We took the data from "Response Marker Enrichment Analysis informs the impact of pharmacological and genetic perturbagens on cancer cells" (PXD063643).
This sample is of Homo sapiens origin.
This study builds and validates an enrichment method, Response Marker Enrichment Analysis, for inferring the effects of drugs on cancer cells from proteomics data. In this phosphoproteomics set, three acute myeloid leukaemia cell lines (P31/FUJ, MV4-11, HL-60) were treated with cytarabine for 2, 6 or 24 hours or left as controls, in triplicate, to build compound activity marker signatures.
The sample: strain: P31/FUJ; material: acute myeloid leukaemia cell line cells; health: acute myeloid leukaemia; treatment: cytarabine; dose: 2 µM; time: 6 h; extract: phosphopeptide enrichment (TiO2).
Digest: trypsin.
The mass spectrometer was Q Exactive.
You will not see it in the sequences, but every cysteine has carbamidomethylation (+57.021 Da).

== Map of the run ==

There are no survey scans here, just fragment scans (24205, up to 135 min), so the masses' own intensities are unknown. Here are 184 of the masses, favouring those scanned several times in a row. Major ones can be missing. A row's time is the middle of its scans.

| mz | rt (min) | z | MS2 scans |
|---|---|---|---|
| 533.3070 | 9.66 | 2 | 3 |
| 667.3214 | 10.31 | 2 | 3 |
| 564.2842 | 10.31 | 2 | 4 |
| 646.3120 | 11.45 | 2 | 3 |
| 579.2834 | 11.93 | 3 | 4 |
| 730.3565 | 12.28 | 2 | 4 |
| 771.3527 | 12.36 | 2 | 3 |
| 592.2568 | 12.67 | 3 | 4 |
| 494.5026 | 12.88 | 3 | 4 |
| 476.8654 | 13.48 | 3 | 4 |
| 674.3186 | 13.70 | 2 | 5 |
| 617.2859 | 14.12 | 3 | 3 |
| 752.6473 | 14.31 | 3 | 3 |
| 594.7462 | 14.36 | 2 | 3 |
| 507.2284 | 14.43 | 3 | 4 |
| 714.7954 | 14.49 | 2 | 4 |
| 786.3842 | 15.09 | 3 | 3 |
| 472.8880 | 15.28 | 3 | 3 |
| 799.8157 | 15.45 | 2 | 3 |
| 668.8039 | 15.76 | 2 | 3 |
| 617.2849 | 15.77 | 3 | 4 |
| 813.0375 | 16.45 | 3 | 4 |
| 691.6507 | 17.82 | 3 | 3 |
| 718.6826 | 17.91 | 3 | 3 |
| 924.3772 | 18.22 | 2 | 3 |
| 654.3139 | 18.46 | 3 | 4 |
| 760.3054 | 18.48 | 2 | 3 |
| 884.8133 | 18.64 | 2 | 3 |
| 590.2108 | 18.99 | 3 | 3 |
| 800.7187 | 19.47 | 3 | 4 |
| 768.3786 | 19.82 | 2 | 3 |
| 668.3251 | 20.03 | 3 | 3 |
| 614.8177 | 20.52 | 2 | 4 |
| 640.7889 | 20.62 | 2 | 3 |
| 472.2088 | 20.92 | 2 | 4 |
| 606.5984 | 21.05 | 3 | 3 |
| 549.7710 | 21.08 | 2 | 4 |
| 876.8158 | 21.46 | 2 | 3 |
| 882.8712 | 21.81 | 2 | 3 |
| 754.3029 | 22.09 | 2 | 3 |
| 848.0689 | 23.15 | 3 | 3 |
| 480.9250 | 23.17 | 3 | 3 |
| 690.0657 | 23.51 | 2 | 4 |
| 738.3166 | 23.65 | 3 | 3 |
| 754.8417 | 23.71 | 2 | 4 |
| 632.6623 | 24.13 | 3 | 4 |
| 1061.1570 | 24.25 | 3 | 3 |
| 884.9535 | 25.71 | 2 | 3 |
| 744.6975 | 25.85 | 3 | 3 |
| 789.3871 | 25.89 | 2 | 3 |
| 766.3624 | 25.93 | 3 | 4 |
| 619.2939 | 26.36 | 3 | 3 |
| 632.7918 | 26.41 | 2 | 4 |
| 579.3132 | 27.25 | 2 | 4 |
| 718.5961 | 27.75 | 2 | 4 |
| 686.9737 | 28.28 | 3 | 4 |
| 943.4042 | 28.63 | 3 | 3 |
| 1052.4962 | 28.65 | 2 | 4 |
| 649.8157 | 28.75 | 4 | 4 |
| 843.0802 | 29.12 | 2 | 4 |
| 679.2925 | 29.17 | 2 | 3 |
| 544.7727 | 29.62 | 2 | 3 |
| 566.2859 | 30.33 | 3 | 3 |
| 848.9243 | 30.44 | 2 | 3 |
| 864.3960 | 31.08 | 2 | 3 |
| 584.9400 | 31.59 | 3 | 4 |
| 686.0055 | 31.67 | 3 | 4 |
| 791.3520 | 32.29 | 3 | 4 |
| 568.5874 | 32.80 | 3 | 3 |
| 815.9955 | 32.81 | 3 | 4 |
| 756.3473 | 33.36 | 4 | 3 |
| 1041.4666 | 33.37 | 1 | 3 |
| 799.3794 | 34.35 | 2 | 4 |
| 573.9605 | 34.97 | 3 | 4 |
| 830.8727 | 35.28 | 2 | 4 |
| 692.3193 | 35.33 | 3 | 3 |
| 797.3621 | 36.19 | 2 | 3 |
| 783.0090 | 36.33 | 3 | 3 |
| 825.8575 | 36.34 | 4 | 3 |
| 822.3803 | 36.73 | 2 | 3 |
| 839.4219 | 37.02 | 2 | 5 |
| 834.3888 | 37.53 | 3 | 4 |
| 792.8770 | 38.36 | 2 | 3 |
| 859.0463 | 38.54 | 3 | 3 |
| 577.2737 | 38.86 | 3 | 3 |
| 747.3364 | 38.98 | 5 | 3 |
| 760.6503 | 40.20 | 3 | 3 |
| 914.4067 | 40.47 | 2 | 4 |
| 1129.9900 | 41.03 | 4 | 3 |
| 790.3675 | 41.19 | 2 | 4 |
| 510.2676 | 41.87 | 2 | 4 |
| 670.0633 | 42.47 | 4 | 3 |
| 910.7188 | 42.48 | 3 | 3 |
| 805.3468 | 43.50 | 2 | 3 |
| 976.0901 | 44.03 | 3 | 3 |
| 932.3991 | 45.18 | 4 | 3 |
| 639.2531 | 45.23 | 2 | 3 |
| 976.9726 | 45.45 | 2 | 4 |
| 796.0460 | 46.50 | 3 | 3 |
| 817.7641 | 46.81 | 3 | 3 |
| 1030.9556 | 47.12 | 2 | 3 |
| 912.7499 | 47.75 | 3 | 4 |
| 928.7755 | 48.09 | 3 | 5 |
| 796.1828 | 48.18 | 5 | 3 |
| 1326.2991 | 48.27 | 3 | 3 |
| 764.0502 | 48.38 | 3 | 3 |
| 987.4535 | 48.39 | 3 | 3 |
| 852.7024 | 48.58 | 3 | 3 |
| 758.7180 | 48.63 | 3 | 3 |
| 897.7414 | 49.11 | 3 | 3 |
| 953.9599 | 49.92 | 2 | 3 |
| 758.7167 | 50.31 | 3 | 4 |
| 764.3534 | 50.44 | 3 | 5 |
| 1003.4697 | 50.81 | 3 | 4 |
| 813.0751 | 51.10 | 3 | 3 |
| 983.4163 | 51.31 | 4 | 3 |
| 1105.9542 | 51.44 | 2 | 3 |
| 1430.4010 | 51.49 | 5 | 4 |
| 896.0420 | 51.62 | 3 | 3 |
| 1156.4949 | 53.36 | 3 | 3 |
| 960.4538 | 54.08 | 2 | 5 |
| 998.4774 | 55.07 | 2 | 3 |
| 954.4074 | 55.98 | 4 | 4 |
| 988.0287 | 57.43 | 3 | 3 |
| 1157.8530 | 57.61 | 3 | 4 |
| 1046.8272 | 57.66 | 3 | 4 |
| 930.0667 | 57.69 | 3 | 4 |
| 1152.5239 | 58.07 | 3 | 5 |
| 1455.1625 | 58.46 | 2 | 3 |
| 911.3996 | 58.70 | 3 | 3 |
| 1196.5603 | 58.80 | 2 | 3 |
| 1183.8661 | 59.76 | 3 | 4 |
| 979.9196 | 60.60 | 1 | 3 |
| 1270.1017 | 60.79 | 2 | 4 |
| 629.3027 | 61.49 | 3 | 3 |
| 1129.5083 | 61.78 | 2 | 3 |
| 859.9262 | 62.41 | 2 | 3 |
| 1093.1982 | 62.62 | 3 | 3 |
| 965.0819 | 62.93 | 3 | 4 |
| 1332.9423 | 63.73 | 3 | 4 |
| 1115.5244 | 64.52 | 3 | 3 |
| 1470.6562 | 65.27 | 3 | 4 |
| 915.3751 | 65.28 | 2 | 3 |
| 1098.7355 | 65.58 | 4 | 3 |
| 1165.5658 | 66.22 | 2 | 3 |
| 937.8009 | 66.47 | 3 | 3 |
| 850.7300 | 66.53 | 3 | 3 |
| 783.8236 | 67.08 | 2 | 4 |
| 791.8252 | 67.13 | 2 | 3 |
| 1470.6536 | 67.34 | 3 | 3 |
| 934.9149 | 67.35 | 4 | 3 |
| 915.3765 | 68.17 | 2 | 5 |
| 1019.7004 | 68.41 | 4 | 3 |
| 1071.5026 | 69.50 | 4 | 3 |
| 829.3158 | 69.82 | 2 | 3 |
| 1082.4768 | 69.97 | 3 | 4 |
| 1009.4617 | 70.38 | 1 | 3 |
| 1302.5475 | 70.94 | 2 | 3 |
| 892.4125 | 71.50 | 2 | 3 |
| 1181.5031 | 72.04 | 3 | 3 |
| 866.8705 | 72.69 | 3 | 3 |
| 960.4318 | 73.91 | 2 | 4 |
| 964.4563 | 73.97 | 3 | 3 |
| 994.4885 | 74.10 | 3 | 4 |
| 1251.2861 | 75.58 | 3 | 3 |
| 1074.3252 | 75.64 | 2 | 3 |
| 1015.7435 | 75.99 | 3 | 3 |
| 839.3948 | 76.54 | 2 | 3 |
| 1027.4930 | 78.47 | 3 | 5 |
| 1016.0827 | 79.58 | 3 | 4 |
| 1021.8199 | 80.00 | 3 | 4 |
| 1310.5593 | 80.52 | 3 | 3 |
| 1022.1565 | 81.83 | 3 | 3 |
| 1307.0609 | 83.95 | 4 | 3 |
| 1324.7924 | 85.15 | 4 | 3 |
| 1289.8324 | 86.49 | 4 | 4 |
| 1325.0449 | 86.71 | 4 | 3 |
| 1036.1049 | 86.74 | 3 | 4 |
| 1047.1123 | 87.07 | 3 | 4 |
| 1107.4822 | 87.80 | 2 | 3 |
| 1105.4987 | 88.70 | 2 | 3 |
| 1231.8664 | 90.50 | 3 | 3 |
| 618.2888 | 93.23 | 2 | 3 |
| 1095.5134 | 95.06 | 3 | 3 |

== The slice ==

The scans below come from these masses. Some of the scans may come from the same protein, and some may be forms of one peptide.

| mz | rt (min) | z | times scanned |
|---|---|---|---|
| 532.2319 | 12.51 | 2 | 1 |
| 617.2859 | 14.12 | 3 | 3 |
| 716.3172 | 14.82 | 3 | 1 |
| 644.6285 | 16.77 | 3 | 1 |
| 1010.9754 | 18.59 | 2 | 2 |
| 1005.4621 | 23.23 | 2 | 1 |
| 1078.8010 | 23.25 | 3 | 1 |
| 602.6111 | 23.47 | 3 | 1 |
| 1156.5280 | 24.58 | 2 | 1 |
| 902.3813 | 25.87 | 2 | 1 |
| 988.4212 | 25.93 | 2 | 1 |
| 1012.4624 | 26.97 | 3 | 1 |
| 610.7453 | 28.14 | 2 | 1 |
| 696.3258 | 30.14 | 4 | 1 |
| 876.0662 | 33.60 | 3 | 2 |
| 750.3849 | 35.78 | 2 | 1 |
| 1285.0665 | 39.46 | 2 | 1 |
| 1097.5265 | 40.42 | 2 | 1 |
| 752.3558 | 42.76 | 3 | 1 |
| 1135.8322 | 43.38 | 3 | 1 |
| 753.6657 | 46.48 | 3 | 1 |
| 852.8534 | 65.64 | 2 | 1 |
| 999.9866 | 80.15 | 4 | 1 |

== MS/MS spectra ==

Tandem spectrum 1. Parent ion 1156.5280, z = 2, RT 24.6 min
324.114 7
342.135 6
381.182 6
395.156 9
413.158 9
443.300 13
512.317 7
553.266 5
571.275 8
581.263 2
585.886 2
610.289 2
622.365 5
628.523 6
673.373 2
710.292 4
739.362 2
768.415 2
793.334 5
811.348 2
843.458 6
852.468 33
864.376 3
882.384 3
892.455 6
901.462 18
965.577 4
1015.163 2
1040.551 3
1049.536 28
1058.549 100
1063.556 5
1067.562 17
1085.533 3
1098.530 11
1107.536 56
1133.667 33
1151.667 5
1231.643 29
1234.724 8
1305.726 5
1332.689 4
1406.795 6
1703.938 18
Matched peaks:
ion	m/z
y4+	443.300
y5+	610.289
y9+	1063.556
y11+	1231.643
y12+	1332.689
y17++	901.462
y5-H3PO4+	512.317
y9-H3PO4+	965.577
y11-H3PO4+	1133.667
y12-H3PO4+	1234.724
y14-H3PO4+	1406.795
y15-H3PO4++	768.415
y17-H3PO4+	1703.938
y17-H3PO4++	852.468
y17-H2O++	892.455
b3-H3PO4+	342.135
b6-H3PO4+	581.263
b7-H3PO4+	710.292
b8-H3PO4+	811.348
b9-H3PO4+	882.384
precursor-H3PO4++	1107.536
internal PAETAT	571.275
Shortlist:
1. [Acetyl]-S[Phospho]ETAPAETATPAPVEKS[Phospho]PAKK, favoured, 65%
2. [Acetyl]-SET[Phospho]APAETATPAPVEKS[Phospho]PAKK, outside chance, 35%
Positional isomers that this scan does not fully resolve.
Source protein: Histone H1.5 (H1-5, P16401)

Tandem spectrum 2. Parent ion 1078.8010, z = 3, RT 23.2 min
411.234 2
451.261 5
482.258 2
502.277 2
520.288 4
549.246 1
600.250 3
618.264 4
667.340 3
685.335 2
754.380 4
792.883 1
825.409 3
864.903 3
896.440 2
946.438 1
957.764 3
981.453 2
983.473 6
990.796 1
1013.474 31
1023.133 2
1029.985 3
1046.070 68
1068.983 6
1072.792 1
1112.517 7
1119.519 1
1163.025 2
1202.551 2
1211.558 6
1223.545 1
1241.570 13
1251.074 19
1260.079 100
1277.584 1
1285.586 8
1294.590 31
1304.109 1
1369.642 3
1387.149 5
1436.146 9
Matched peaks:
ion	m/z
y4+	482.258
y7+	667.340
y8+	754.380
y9+	825.409
y10+	896.440
y11+	983.473
y12+	1112.517
y13+	1241.570
y14+	1369.642
y14++	685.335
y16++	792.883
y18++	864.903
y19++	946.438
y22++	1068.983
y23++	1119.519
y24++	1163.025
y25++	1211.558
y26++	1260.079
y29++	1436.146
y29+++	957.764
y31+++	1023.133
b5+	549.246
y13-H2O+	1223.545
y25-H2O++	1202.551
y26-H2O++	1251.074
y27-H3PO4++	1294.590
y29-H3PO4++	1387.149
b5-H3PO4+	451.261
b6-H3PO4+	618.264
precursor-H2O+++	1072.792
Shortlist:
1. S[Phospho]PVGKS[Phospho]PPSTGSTYGSSQKEESAASGGAAYTK, secure, 98%
Source protein: Thyroid hormone receptor-associated protein 3 (THRAP3, Q9Y2W1)

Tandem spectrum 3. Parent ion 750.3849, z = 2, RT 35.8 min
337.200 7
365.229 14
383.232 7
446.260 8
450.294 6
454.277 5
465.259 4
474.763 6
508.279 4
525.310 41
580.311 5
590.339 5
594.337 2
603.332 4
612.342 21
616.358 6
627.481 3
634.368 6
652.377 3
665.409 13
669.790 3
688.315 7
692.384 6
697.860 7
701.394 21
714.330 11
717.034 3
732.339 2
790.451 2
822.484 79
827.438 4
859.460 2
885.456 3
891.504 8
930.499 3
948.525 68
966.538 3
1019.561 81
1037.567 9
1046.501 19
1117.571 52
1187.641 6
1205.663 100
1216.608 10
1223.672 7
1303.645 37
Matched peaks:
ion	m/z
y5+	525.310
y6+	612.342
y8+	822.484
y10+	1046.501
y12+	1216.608
y13+	1303.645
b4+	383.232
y5-NH3+	508.279
y6-H2O+	594.337
y9-H3PO4+	891.504
y9-H3PO4++	446.260
y10-H3PO4+	948.525
y10-H3PO4++	474.763
y11-H3PO4+	1019.561
y13-H3PO4+	1205.663
y13-H3PO4++	603.332
b7-H3PO4+	580.311
b9-H3PO4+	790.451
precursor-H3PO4++	701.394
Shortlist:
1. PVSVAGS[Phospho]PLSPGPVR, secure, 99%
Source protein: Insulin receptor substrate 2 (IRS2, Q9Y4H2)

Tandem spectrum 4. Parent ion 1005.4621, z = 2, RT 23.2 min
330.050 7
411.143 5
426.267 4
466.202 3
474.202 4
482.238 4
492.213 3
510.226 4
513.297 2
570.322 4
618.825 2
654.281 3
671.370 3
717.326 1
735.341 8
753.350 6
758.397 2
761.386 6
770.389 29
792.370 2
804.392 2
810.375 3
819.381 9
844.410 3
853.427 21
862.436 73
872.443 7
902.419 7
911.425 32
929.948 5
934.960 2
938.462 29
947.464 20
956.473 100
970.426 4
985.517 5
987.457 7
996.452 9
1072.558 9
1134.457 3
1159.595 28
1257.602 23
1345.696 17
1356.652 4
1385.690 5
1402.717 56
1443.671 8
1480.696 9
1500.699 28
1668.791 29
Matched peaks:
ion	m/z
y9+	970.426
y13+	1356.652
y14+	1443.671
y15+	1500.699
y16++	819.381
y18++	911.425
b5+	510.226
b7+	654.281
b8+	753.350
y4-H3PO4+	426.267
y5-H3PO4+	513.297
y6-H3PO4+	570.322
y7-H3PO4+	671.370
y8-H3PO4+	758.397
y9-H3PO4+	872.443
y10-H3PO4+	985.517
y11-H3PO4+	1072.558
y12-H3PO4+	1159.595
y14-H3PO4+	1345.696
y15-H3PO4+	1402.717
y16-H3PO4++	770.389
y16-H2O++	810.375
y18-H3PO4++	862.436
y18-H2O++	902.419
b5-H2O+	492.213
b8-H2O+	735.341
b18-H3PO4+	1668.791
a5+	482.238
precursor-H3PO4++	956.473
precursor-H2O++	996.452
internal PSHGS	466.202
Shortlist:
1. STPSHGSVSSLNSTGSLS[Phospho]PK, probable, 90%
2. STPSHGSVSSLNSTGS[Phospho]LSPK, outside chance, 10%
Positional isomers that this scan does not fully resolve.
Source protein: Epidermal growth factor receptor substrate 15-like 1 (EPS15L1, Q9UBC2)

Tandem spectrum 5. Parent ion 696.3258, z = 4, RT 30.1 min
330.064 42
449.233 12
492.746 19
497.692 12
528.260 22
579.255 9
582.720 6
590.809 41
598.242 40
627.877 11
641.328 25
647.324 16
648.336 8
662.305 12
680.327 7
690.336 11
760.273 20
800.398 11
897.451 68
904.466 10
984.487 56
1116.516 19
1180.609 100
Matched peaks:
ion	m/z
y7+	800.398
y8+	897.451
y8++	449.233
y9+	984.487
y9++	492.746
y11+	1180.609
y11++	590.809
y12++	641.328
b5-H3PO4+	579.255
b6-H2O+	760.273
b8-H2O++	497.692
Shortlist:
1. RHS[Phospho]SETFSSTTTVTPVSPSFAHNPK, outside chance, 35%
2. RHSS[Phospho]ETFSSTTTVTPVSPSFAHNPK, outside chance, 35%
Positional isomers that this scan does not fully resolve.
Source protein: Insulin receptor substrate 2 (IRS2, Q9Y4H2), if the peptide is right

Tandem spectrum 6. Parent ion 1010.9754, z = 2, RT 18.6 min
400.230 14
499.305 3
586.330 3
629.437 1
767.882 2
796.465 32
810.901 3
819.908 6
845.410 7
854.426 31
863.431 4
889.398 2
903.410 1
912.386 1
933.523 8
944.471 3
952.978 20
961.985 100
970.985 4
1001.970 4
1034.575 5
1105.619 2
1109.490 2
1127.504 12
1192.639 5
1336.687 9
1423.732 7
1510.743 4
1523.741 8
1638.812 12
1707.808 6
Matched peaks:
ion	m/z
y4+	400.230
y5+	499.305
y6+	586.330
y8+	796.465
y9+	933.523
y10+	1034.575
y11+	1105.619
y12+	1192.639
y14+	1336.687
y15+	1423.732
y16+	1510.743
y17+	1638.812
y17++	819.908
y18++	903.410
y18-H3PO4+	1707.808
y18-H3PO4++	854.426
b10-H3PO4+	889.398
b12-H3PO4+	1127.504
b16-H3PO4+	1523.741
b17-H3PO4++	810.901
precursor-H3PO4++	961.985
precursor-H2O++	1001.970
Shortlist:
1. SKS[Phospho]QSSGSSATHPISVPGAR, favoured, 70%
2. S[Phospho]KSQSSGSSATHPISVPGAR, outside chance, 25%
Positional isomers that this scan does not fully resolve.
Source protein: Insulin receptor substrate 2 (IRS2, Q9Y4H2)

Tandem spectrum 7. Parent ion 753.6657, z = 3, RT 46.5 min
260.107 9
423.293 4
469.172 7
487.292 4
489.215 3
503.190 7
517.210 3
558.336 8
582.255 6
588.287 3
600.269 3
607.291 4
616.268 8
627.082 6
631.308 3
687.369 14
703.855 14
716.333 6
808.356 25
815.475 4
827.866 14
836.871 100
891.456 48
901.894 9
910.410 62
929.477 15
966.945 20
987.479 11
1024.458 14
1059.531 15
Matched peaks:
ion	m/z
y4+	487.292
y5+	558.336
y6+	687.369
y7+	815.475
y9+	1059.531
y12++	716.333
y14-H3PO4++	808.356
y15-H3PO4++	836.871
y16-H3PO4++	910.410
y17-H3PO4++	966.945
y18-H3PO4++	1024.458
Shortlist:
1. IDLFGS[Phospho]DNEEEDKEAAQLR, secure, 99%
Source protein: Elongation factor 1-delta (EEF1D, P29692)

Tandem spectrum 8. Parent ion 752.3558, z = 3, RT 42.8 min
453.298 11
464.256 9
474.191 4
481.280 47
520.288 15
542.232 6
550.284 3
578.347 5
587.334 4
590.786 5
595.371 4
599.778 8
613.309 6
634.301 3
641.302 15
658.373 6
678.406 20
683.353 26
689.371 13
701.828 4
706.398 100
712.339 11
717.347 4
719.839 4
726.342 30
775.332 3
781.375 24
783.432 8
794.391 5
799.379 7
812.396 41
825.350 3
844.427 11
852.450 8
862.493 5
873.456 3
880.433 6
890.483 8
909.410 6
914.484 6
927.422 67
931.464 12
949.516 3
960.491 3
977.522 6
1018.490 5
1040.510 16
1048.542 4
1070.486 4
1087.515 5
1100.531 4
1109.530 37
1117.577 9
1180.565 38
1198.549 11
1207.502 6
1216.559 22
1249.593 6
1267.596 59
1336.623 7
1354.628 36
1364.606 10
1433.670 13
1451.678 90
Matched peaks:
ion	m/z
y4+	520.288
y5+	683.353
y6+	812.396
y7+	927.422
y8+	1040.510
y9+	1207.502
y13++	775.332
b5+	578.347
b6+	706.398
b8+	890.483
b9+	977.522
b10+	1048.542
y6-H2O+	794.391
y7-H2O+	909.410
y9-H3PO4+	1109.530
y10-H3PO4+	1180.565
y10-H3PO4++	590.786
y11-H3PO4+	1267.596
y11-H3PO4++	634.301
y12-H3PO4+	1354.628
y13-H3PO4+	1451.678
y13-H3PO4++	726.342
b4-NH3+	464.256
b6-NH3+	689.371
b8-NH3+	873.456
b9-NH3+	960.491
b11-H3PO4+	1117.577
a6+	678.406
a8+	862.493
a9+	949.516
Shortlist:
1. QRPVPQPSSAS[Phospho]LDEYTLMR, secure, 98%
Source protein: Insulin receptor substrate 2 (IRS2, Q9Y4H2)

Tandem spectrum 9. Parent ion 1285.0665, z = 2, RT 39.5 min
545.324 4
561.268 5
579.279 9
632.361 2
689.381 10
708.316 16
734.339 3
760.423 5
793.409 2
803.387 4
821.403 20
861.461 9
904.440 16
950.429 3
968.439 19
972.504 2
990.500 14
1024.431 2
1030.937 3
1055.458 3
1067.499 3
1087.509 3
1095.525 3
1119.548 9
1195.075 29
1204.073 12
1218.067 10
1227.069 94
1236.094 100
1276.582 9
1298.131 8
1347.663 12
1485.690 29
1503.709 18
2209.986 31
Matched peaks:
ion	m/z
y5+	545.324
y6+	632.361
y7+	689.381
y8+	760.423
y9+	861.461
y10+	990.500
y11+	1119.548
y13+	1347.663
b5+	579.279
b6+	708.316
b7+	821.403
b8+	968.439
b9+	1055.458
y10-H2O+	972.504
y15-H3PO4+	1503.709
b5-H2O+	561.268
b7-H2O+	803.387
b8-CH4SO+	904.440
b8-H2O+	950.429
a7+	793.409
precursor-H3PO4++	1236.094
Shortlist:
1. SFSKEELM[Oxidation]SS[Phospho]DLEETAGSTSIPK, probable, 95%
Source protein: Nucleolar protein 56 (NOP56, O00567)

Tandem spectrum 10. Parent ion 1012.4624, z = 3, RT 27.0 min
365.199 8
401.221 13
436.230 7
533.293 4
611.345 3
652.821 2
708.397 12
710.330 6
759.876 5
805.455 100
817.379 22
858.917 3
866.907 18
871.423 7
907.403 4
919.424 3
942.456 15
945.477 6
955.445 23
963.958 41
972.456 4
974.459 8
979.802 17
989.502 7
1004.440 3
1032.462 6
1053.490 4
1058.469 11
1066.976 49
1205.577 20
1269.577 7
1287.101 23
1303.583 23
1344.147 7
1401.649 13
Matched peaks:
ion	m/z
y3+	401.221
y5+	611.345
y6+	708.397
y7+	805.455
y8+	972.456
b3+	365.199
b4+	436.230
b9+	919.424
b13++	652.821
b14++	710.330
b15++	759.876
b16++	817.379
b17++	866.907
b20++	1032.462
y8-NH3+	955.445
y9-H3PO4+	989.502
y11-H3PO4+	1205.577
y20-H3PO4++	1053.490
y25-H3PO4++	1287.101
b14-H2O+	1401.649
b21-H3PO4++	1066.976
precursor-H3PO4+++	979.802
Shortlist:
1. HNIAGTTHSGAEKDVDVSEDS[Phospho]PPPLPER, secure, 99%
Source protein: Tyrosine-protein phosphatase non-receptor type 12 (PTPN12, Q05209)

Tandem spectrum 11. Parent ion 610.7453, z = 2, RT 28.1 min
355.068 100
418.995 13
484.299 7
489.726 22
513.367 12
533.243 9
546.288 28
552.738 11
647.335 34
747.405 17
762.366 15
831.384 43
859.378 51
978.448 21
Matched peaks:
ion	m/z
y6+	546.288
y7+	647.335
y8+	762.366
y9-H3PO4+	831.384
y10-H3PO4+	978.448
y10-H3PO4++	489.726
y11-H3PO4++	533.243
Shortlist:
1. GSFS[Phospho]DTGLGDGK, secure, 99%
Source protein: Thyroid hormone receptor-associated protein 3 (THRAP3, Q9Y2W1)

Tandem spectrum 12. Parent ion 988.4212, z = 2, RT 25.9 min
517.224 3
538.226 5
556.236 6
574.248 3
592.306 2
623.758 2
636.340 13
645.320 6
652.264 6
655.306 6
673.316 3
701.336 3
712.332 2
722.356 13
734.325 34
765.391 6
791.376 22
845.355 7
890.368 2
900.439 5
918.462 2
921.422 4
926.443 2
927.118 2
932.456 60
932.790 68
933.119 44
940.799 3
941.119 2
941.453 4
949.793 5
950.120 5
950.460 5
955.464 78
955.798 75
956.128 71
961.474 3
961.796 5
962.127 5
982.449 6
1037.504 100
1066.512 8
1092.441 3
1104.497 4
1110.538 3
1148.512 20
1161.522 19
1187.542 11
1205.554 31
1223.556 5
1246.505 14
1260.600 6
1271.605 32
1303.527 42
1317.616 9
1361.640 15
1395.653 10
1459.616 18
Matched peaks:
ion	m/z
y6+	734.325
y10+	1092.441
y12+	1246.505
y12++	623.758
y13+	1303.527
y13++	652.264
y15+	1459.616
b6+	517.224
b7+	574.248
b8+	673.316
y6-H3PO4+	636.340
y7-H3PO4+	765.391
y7-H2O+	845.355
y12-H3PO4+	1148.512
y13-H3PO4+	1205.554
y15-H3PO4+	1361.640
b7-H2O+	556.236
b8-H2O+	655.306
b9-H2O+	712.332
a8+	645.320
Shortlist:
1. SSEGGVGVGPGGGDEPPTS[Phospho]PR, favoured, 75%
2. SSEGGVGVGPGGGDEPPT[Phospho]SPR, outside chance, 15%
Positional isomers that this scan does not fully resolve.
Source protein: Insulin receptor substrate 2 (IRS2, Q9Y4H2)

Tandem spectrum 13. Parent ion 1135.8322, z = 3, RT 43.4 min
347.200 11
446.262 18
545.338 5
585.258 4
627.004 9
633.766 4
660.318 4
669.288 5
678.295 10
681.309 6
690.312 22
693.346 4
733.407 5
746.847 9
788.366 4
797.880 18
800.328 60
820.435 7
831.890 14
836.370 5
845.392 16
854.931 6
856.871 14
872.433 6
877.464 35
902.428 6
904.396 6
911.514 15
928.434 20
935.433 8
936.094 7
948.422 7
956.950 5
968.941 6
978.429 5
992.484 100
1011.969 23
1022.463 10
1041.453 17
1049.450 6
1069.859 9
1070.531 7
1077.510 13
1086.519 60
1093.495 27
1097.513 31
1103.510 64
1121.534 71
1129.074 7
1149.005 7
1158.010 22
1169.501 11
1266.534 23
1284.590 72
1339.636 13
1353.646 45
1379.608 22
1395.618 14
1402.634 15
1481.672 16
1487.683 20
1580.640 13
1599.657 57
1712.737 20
Matched peaks:
ion	m/z
y4+	446.262
y5+	545.338
y7+	733.407
y8+	820.435
y9+	877.464
y10+	992.484
y11+	1121.534
y24++	1379.608
b9+	1041.453
b10+	1169.501
b10++	585.258
b12++	678.295
b14+	1599.657
b14++	800.328
b15+	1712.737
b15++	856.871
b17++	956.950
y11-H2O+	1103.510
b12-H2O++	669.288
b16-H2O++	904.396
b17-NH3++	948.422
b18-H2O++	1011.969
Shortlist:
1. DFAPSEKHEQADEDLLSQY[Phospho]EN[Deamidated]GSSTVVEAK isolated at M+1, probable, 85%
Source protein: DNA topoisomerase 2-binding protein 1 (TOPBP1, Q92547)

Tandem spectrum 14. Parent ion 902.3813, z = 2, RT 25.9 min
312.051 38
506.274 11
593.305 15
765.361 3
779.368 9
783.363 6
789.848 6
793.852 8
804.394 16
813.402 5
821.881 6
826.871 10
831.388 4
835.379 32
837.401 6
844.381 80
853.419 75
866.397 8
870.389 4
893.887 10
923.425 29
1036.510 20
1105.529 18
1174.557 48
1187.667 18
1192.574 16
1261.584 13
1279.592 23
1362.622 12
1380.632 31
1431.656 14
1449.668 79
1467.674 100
Matched peaks:
ion	m/z
y4+	506.274
y5+	593.305
y7+	779.368
y8+	866.397
y9+	923.425
y10+	1036.510
y11-H3PO4+	1105.529
y12-H3PO4+	1192.574
y13-H3PO4+	1279.592
y14-H3PO4+	1380.632
y15-H3PO4+	1467.674
b8-H3PO4+	783.363
Shortlist:
1. THSTSSS[Phospho]LGSGESPFSR, probable, 85%
2. THSTSS[Phospho]SLGSGESPFSR, outside chance, 10%
Positional isomers that this scan does not fully resolve.
Source protein: Protein NDRG3 (NDRG3, Q9UGV2)

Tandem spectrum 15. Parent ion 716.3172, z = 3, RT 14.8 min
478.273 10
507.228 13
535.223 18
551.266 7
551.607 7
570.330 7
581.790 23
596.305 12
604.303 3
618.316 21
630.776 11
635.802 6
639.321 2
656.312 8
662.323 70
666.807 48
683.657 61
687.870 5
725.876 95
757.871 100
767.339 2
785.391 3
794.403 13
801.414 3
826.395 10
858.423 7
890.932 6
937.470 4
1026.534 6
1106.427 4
Matched peaks:
ion	m/z
y5+	570.330
y9++	478.273
y14++	757.871
y15++	826.395
y14-CH4SO++	725.876
y15-CH4SO++	794.403
b6-H3PO4+	535.223
precursor-H3PO4+++	683.657
Shortlist:
1. S[Phospho]EAGAHPEGM[Oxidation]EGATRPGLQR, uncertain, 60%
Source protein: S-geranylgeranyl-glutathione receptor P2RY8 (P2RY8, Q86VZ1), if the peptide is right

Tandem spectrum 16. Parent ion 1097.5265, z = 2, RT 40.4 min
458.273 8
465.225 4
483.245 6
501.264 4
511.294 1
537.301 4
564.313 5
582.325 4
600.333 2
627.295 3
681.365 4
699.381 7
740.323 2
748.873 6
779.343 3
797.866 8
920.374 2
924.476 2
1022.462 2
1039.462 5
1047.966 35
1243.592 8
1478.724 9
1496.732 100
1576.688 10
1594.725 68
Matched peaks:
ion	m/z
y4+	458.273
y7+	699.381
y16+	1594.725
y16++	797.866
b6+	501.264
b7+	600.333
y7-H2O+	681.365
y9-NH3+	920.374
y13-H3PO4+	1243.592
y15-H2O++	740.323
y16-H3PO4+	1496.732
y16-H2O+	1576.688
y16-H3PO4++	748.873
b7-H2O+	582.325
Shortlist:
1. GAASTLVPGVSETSAS[Phospho]PGSPSVR, outside chance, 30%
2. GAASTLVPGVSETSASPGS[Phospho]PSVR, outside chance, 25%
Positional isomers that this scan does not fully resolve.
Source protein: Helicase SRCAP (SRCAP, Q6ZRS2), if the peptide is right

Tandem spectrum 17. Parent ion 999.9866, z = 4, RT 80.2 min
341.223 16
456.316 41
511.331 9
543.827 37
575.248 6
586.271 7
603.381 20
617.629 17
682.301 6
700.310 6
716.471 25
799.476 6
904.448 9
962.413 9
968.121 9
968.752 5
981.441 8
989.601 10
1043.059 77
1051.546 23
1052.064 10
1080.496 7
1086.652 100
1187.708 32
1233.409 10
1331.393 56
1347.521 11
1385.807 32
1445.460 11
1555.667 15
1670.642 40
Matched peaks:
ion	m/z
y4+	456.316
y5+	603.381
y6+	716.471
y9+	989.601
y10+	1086.652
y10++	543.827
y11+	1187.708
y13+	1385.807
b7+	799.476
b14+	1670.642
internal PSFQD	575.248
Shortlist:
1. ILLPSFQDS[Phospho]EDDDDILPNM[Oxidation]DKNPTTPSSVIFPLVK, uncertain, 55%
2. ILLPS[Phospho]FQDSEDDDDILPNM[Oxidation]DKNPTTPSSVIFPLVK, outside chance, 35%
Positional isomers that this scan does not fully resolve.
Source protein: Mis18-binding protein 1 (MIS18BP1, Q6P0N0)

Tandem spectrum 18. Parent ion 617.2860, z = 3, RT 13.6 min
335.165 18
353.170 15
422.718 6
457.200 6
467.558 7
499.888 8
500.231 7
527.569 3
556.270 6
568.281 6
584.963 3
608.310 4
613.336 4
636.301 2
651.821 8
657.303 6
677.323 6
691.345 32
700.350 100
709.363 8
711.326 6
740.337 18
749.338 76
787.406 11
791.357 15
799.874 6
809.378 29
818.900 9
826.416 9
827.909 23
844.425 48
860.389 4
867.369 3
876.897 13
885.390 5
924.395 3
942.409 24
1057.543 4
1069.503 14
Matched peaks:
ion	m/z
y6+	711.326
y8+	885.390
y9+	942.409
y13++	657.303
y15++	749.338
y16++	799.874
y18++	876.897
b9+	809.378
y5-H2O+	636.301
y6-H3PO4+	613.336
y8-H3PO4+	787.406
y8-H2O+	867.369
y9-H3PO4+	844.425
y9-H2O+	924.395
y9-H3PO4++	422.718
y11-H3PO4+	1057.543
y13-H3PO4++	608.310
y14-H3PO4++	651.821
y15-H3PO4++	700.350
y15-H2O++	740.337
y18-H3PO4++	827.909
b4-H2O+	335.165
b8-H2O+	677.323
b9-H2O+	791.357
Shortlist:
1. PGPTPSGTNVGSSGRS[Phospho]PSK, favoured, 75%
2. PGPTPSGTNVGSSGRSPS[Phospho]K, outside chance, 20%
Positional isomers that this scan does not fully resolve.
Source protein: Protein transport protein Sec61 subunit beta (SEC61B, P60468)

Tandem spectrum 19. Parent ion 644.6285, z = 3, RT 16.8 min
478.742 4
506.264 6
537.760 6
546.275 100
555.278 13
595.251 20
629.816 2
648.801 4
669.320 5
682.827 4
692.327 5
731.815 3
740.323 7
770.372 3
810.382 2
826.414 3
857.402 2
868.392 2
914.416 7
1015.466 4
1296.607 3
Matched peaks:
ion	m/z
y5+	506.264
y6+	669.320
y7+	770.372
y8+	857.402
y9+	914.416
y10+	1015.466
y13+	1296.607
y13++	648.801
y14++	692.327
Shortlist:
1. S[Phospho]PVGKSPPSTGSTYGSSQK, favoured, 70%
2. SPVGKS[Phospho]PPSTGSTYGSSQK, outside chance, 15%
Positional isomers that this scan does not fully resolve.
Source protein: Thyroid hormone receptor-associated protein 3 (THRAP3, Q9Y2W1)

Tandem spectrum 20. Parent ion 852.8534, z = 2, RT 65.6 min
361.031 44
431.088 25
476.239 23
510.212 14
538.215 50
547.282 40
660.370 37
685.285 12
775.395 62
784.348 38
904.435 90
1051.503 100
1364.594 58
Matched peaks:
ion	m/z
y4+	476.239
y5+	547.282
y6+	660.370
y7+	775.395
y8+	904.435
y9+	1051.503
y12-H3PO4+	1364.594
Shortlist:
1. ELDS[Phospho]EFEDLASDVR, secure, 99%
Source protein: PDZ domain-containing protein 8 (PDZD8, Q8NEN9)

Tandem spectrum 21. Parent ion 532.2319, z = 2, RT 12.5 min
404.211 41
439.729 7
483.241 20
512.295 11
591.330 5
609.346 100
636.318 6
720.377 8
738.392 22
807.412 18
Matched peaks:
ion	m/z
y4+	512.295
y5+	609.346
y6+	738.392
y5-H2O+	591.330
y6-H2O+	720.377
y7-H3PO4+	807.412
y7-H3PO4++	404.211
y8-H3PO4++	439.729
precursor-H3PO4++	483.241
Shortlist:
1. SAS[Phospho]EPSLHR, secure, 99%
Source protein: RAF proto-oncogene serine/threonine-protein kinase (RAF1, P04049) (or a close relative)

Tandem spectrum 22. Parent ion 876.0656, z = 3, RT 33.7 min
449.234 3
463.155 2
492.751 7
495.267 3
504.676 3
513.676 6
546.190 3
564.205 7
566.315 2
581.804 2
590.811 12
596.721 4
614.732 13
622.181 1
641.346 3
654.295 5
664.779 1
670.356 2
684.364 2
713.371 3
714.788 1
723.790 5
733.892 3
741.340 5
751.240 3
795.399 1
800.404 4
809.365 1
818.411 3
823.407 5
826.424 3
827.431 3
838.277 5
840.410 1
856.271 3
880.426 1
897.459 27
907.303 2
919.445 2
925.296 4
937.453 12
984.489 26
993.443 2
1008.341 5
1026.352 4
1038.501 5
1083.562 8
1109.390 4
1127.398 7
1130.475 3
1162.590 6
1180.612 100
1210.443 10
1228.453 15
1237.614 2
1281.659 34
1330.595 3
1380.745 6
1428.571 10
Matched peaks:
ion	m/z
y4+	495.267
y5+	566.315
y6+	713.371
y7+	800.404
y8+	897.459
y8++	449.234
y9+	984.489
y9++	492.751
y10+	1083.562
y11+	1180.612
y11++	590.811
y12+	1281.659
y13+	1380.745
b5+	622.181
b13++	723.790
y8-NH3+	880.426
y11-H2O+	1162.590
y11-H2O++	581.804
b6-H2O+	751.240
b7-H2O+	838.277
b8-H2O+	925.296
b8-H2O++	463.155
b9-H2O+	1026.352
b9-H2O++	513.676
b10-H2O+	1127.398
b10-H2O++	564.205
b11-H2O+	1228.453
b11-H2O++	614.732
b13-H2O+	1428.571
b13-H2O++	714.788
internal PSFAHN	654.295
Shortlist:
1. HS[Phospho]SETFSSTTTVTPVSPSFAHNPK, uncertain, 45%
2. HSS[Phospho]ETFSSTTTVTPVSPSFAHNPK, uncertain, 40%
3. HSSET[Phospho]FSSTTTVTPVSPSFAHNPK, outside chance, 10%
Positional isomers that this scan does not fully resolve.
Source protein: Insulin receptor substrate 2 (IRS2, Q9Y4H2)

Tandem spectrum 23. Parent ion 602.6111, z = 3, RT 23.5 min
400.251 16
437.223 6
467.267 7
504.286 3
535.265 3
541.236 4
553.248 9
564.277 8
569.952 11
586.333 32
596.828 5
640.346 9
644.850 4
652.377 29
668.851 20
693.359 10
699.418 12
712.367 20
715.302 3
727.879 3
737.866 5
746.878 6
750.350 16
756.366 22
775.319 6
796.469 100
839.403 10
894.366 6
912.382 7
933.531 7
Matched peaks:
ion	m/z
y6+	586.333
y7+	699.418
y8+	796.469
y9+	933.531
y9++	467.267
y12++	596.828
y13++	640.346
y14++	668.851
y15++	712.367
y16-H3PO4++	746.878
b9-H3PO4+	775.319
b10-H3PO4+	912.382
precursor-H3PO4+++	569.952
Shortlist:
1. SQS[Phospho]SGSSATHPISVPGAR, uncertain, 50%
2. S[Phospho]QSSGSSATHPISVPGAR, uncertain, 40%
3. SQSS[Phospho]GSSATHPISVPGAR, outside chance, 5%
Positional isomers that this scan does not fully resolve.
Source protein: Insulin receptor substrate 2 (IRS2, Q9Y4H2)

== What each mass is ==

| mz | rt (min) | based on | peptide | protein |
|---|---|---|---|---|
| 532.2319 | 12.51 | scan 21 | SAS[Phospho]EPSLHR | RAF1 (or a close relative) |
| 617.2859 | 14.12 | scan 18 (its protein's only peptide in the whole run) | PGPTPSGTNVGSSGRS[Phospho]PSK (site uncertain) | SEC61B (rests on one peptide) |
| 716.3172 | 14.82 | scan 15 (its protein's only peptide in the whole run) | S[Phospho]EAGAHPEGM[Oxidation]EGATRPGLQR (uncertain) | P2RY8, if the peptide is right (rests on one peptide) |
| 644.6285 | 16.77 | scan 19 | S[Phospho]PVGKSPPSTGSTYGSSQK (site uncertain) | THRAP3 |
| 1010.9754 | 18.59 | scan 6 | SKS[Phospho]QSSGSSATHPISVPGAR (site uncertain) | IRS2 |
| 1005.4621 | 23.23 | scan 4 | STPSHGSVSSLNSTGSLS[Phospho]PK (site uncertain) | EPS15L1 |
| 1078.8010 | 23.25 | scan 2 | S[Phospho]PVGKS[Phospho]PPSTGSTYGSSQKEESAASGGAAYTK | THRAP3 |
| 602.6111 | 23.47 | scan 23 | SQS[Phospho]SGSSATHPISVPGAR (site uncertain) | IRS2 |
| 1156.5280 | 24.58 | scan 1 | [Acetyl]-S[Phospho]ETAPAETATPAPVEKS[Phospho]PAKK (site uncertain) | H1-5 |
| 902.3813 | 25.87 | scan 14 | THSTSSS[Phospho]LGSGESPFSR (site uncertain) | NDRG3 |
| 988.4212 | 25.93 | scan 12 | SSEGGVGVGPGGGDEPPTS[Phospho]PR (site uncertain) | IRS2 |
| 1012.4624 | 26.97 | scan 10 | HNIAGTTHSGAEKDVDVSEDS[Phospho]PPPLPER | PTPN12 |
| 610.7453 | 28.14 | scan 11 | GSFS[Phospho]DTGLGDGK | THRAP3 |
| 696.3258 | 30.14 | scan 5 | RHS[Phospho]SETFSSTTTVTPVSPSFAHNPK (only a guess) | IRS2, if the peptide is right |
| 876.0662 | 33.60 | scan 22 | HS[Phospho]SETFSSTTTVTPVSPSFAHNPK (site uncertain) | IRS2 |
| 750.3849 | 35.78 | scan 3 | PVSVAGS[Phospho]PLSPGPVR | IRS2 |
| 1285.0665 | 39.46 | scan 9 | SFSKEELM[Oxidation]SS[Phospho]DLEETAGSTSIPK | NOP56 |
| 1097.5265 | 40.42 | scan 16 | GAASTLVPGVSETSAS[Phospho]PGSPSVR (only a guess) | SRCAP, if the peptide is right |
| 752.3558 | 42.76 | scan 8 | QRPVPQPSSAS[Phospho]LDEYTLMR | IRS2 |
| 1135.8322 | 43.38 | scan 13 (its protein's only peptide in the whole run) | DFAPSEKHEQADEDLLSQY[Phospho]EN[Deamidated]GSSTVVEAK isolated at M+1 | TOPBP1 (rests on one peptide) |
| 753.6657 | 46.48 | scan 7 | IDLFGS[Phospho]DNEEEDKEAAQLR | EEF1D |
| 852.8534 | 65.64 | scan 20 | ELDS[Phospho]EFEDLASDVR | PDZD8 |
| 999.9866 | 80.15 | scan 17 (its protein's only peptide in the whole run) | ILLPSFQDS[Phospho]EDDDDILPNM[Oxidation]DKNPTTPSSVIFPLVK (site uncertain) | MIS18BP1 (rests on one peptide) |

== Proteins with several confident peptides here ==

- Scans 2, 11 and 19: 3 peptides of Thyroid hormone receptor-associated protein 3 (THRAP3, Q9Y2W1). These scans cover residues 315-346 and 376-387 of its 955 residues.
- Scans 3, 6, 8, 12, 22 and 23: 6 peptides of Insulin receptor substrate 2 (IRS2, Q9Y4H2). These scans cover residues 304-323, 382-396, 584-602, 1147-1170 and 1185-1205 of its 1338 residues. Scan 5 may belong here too.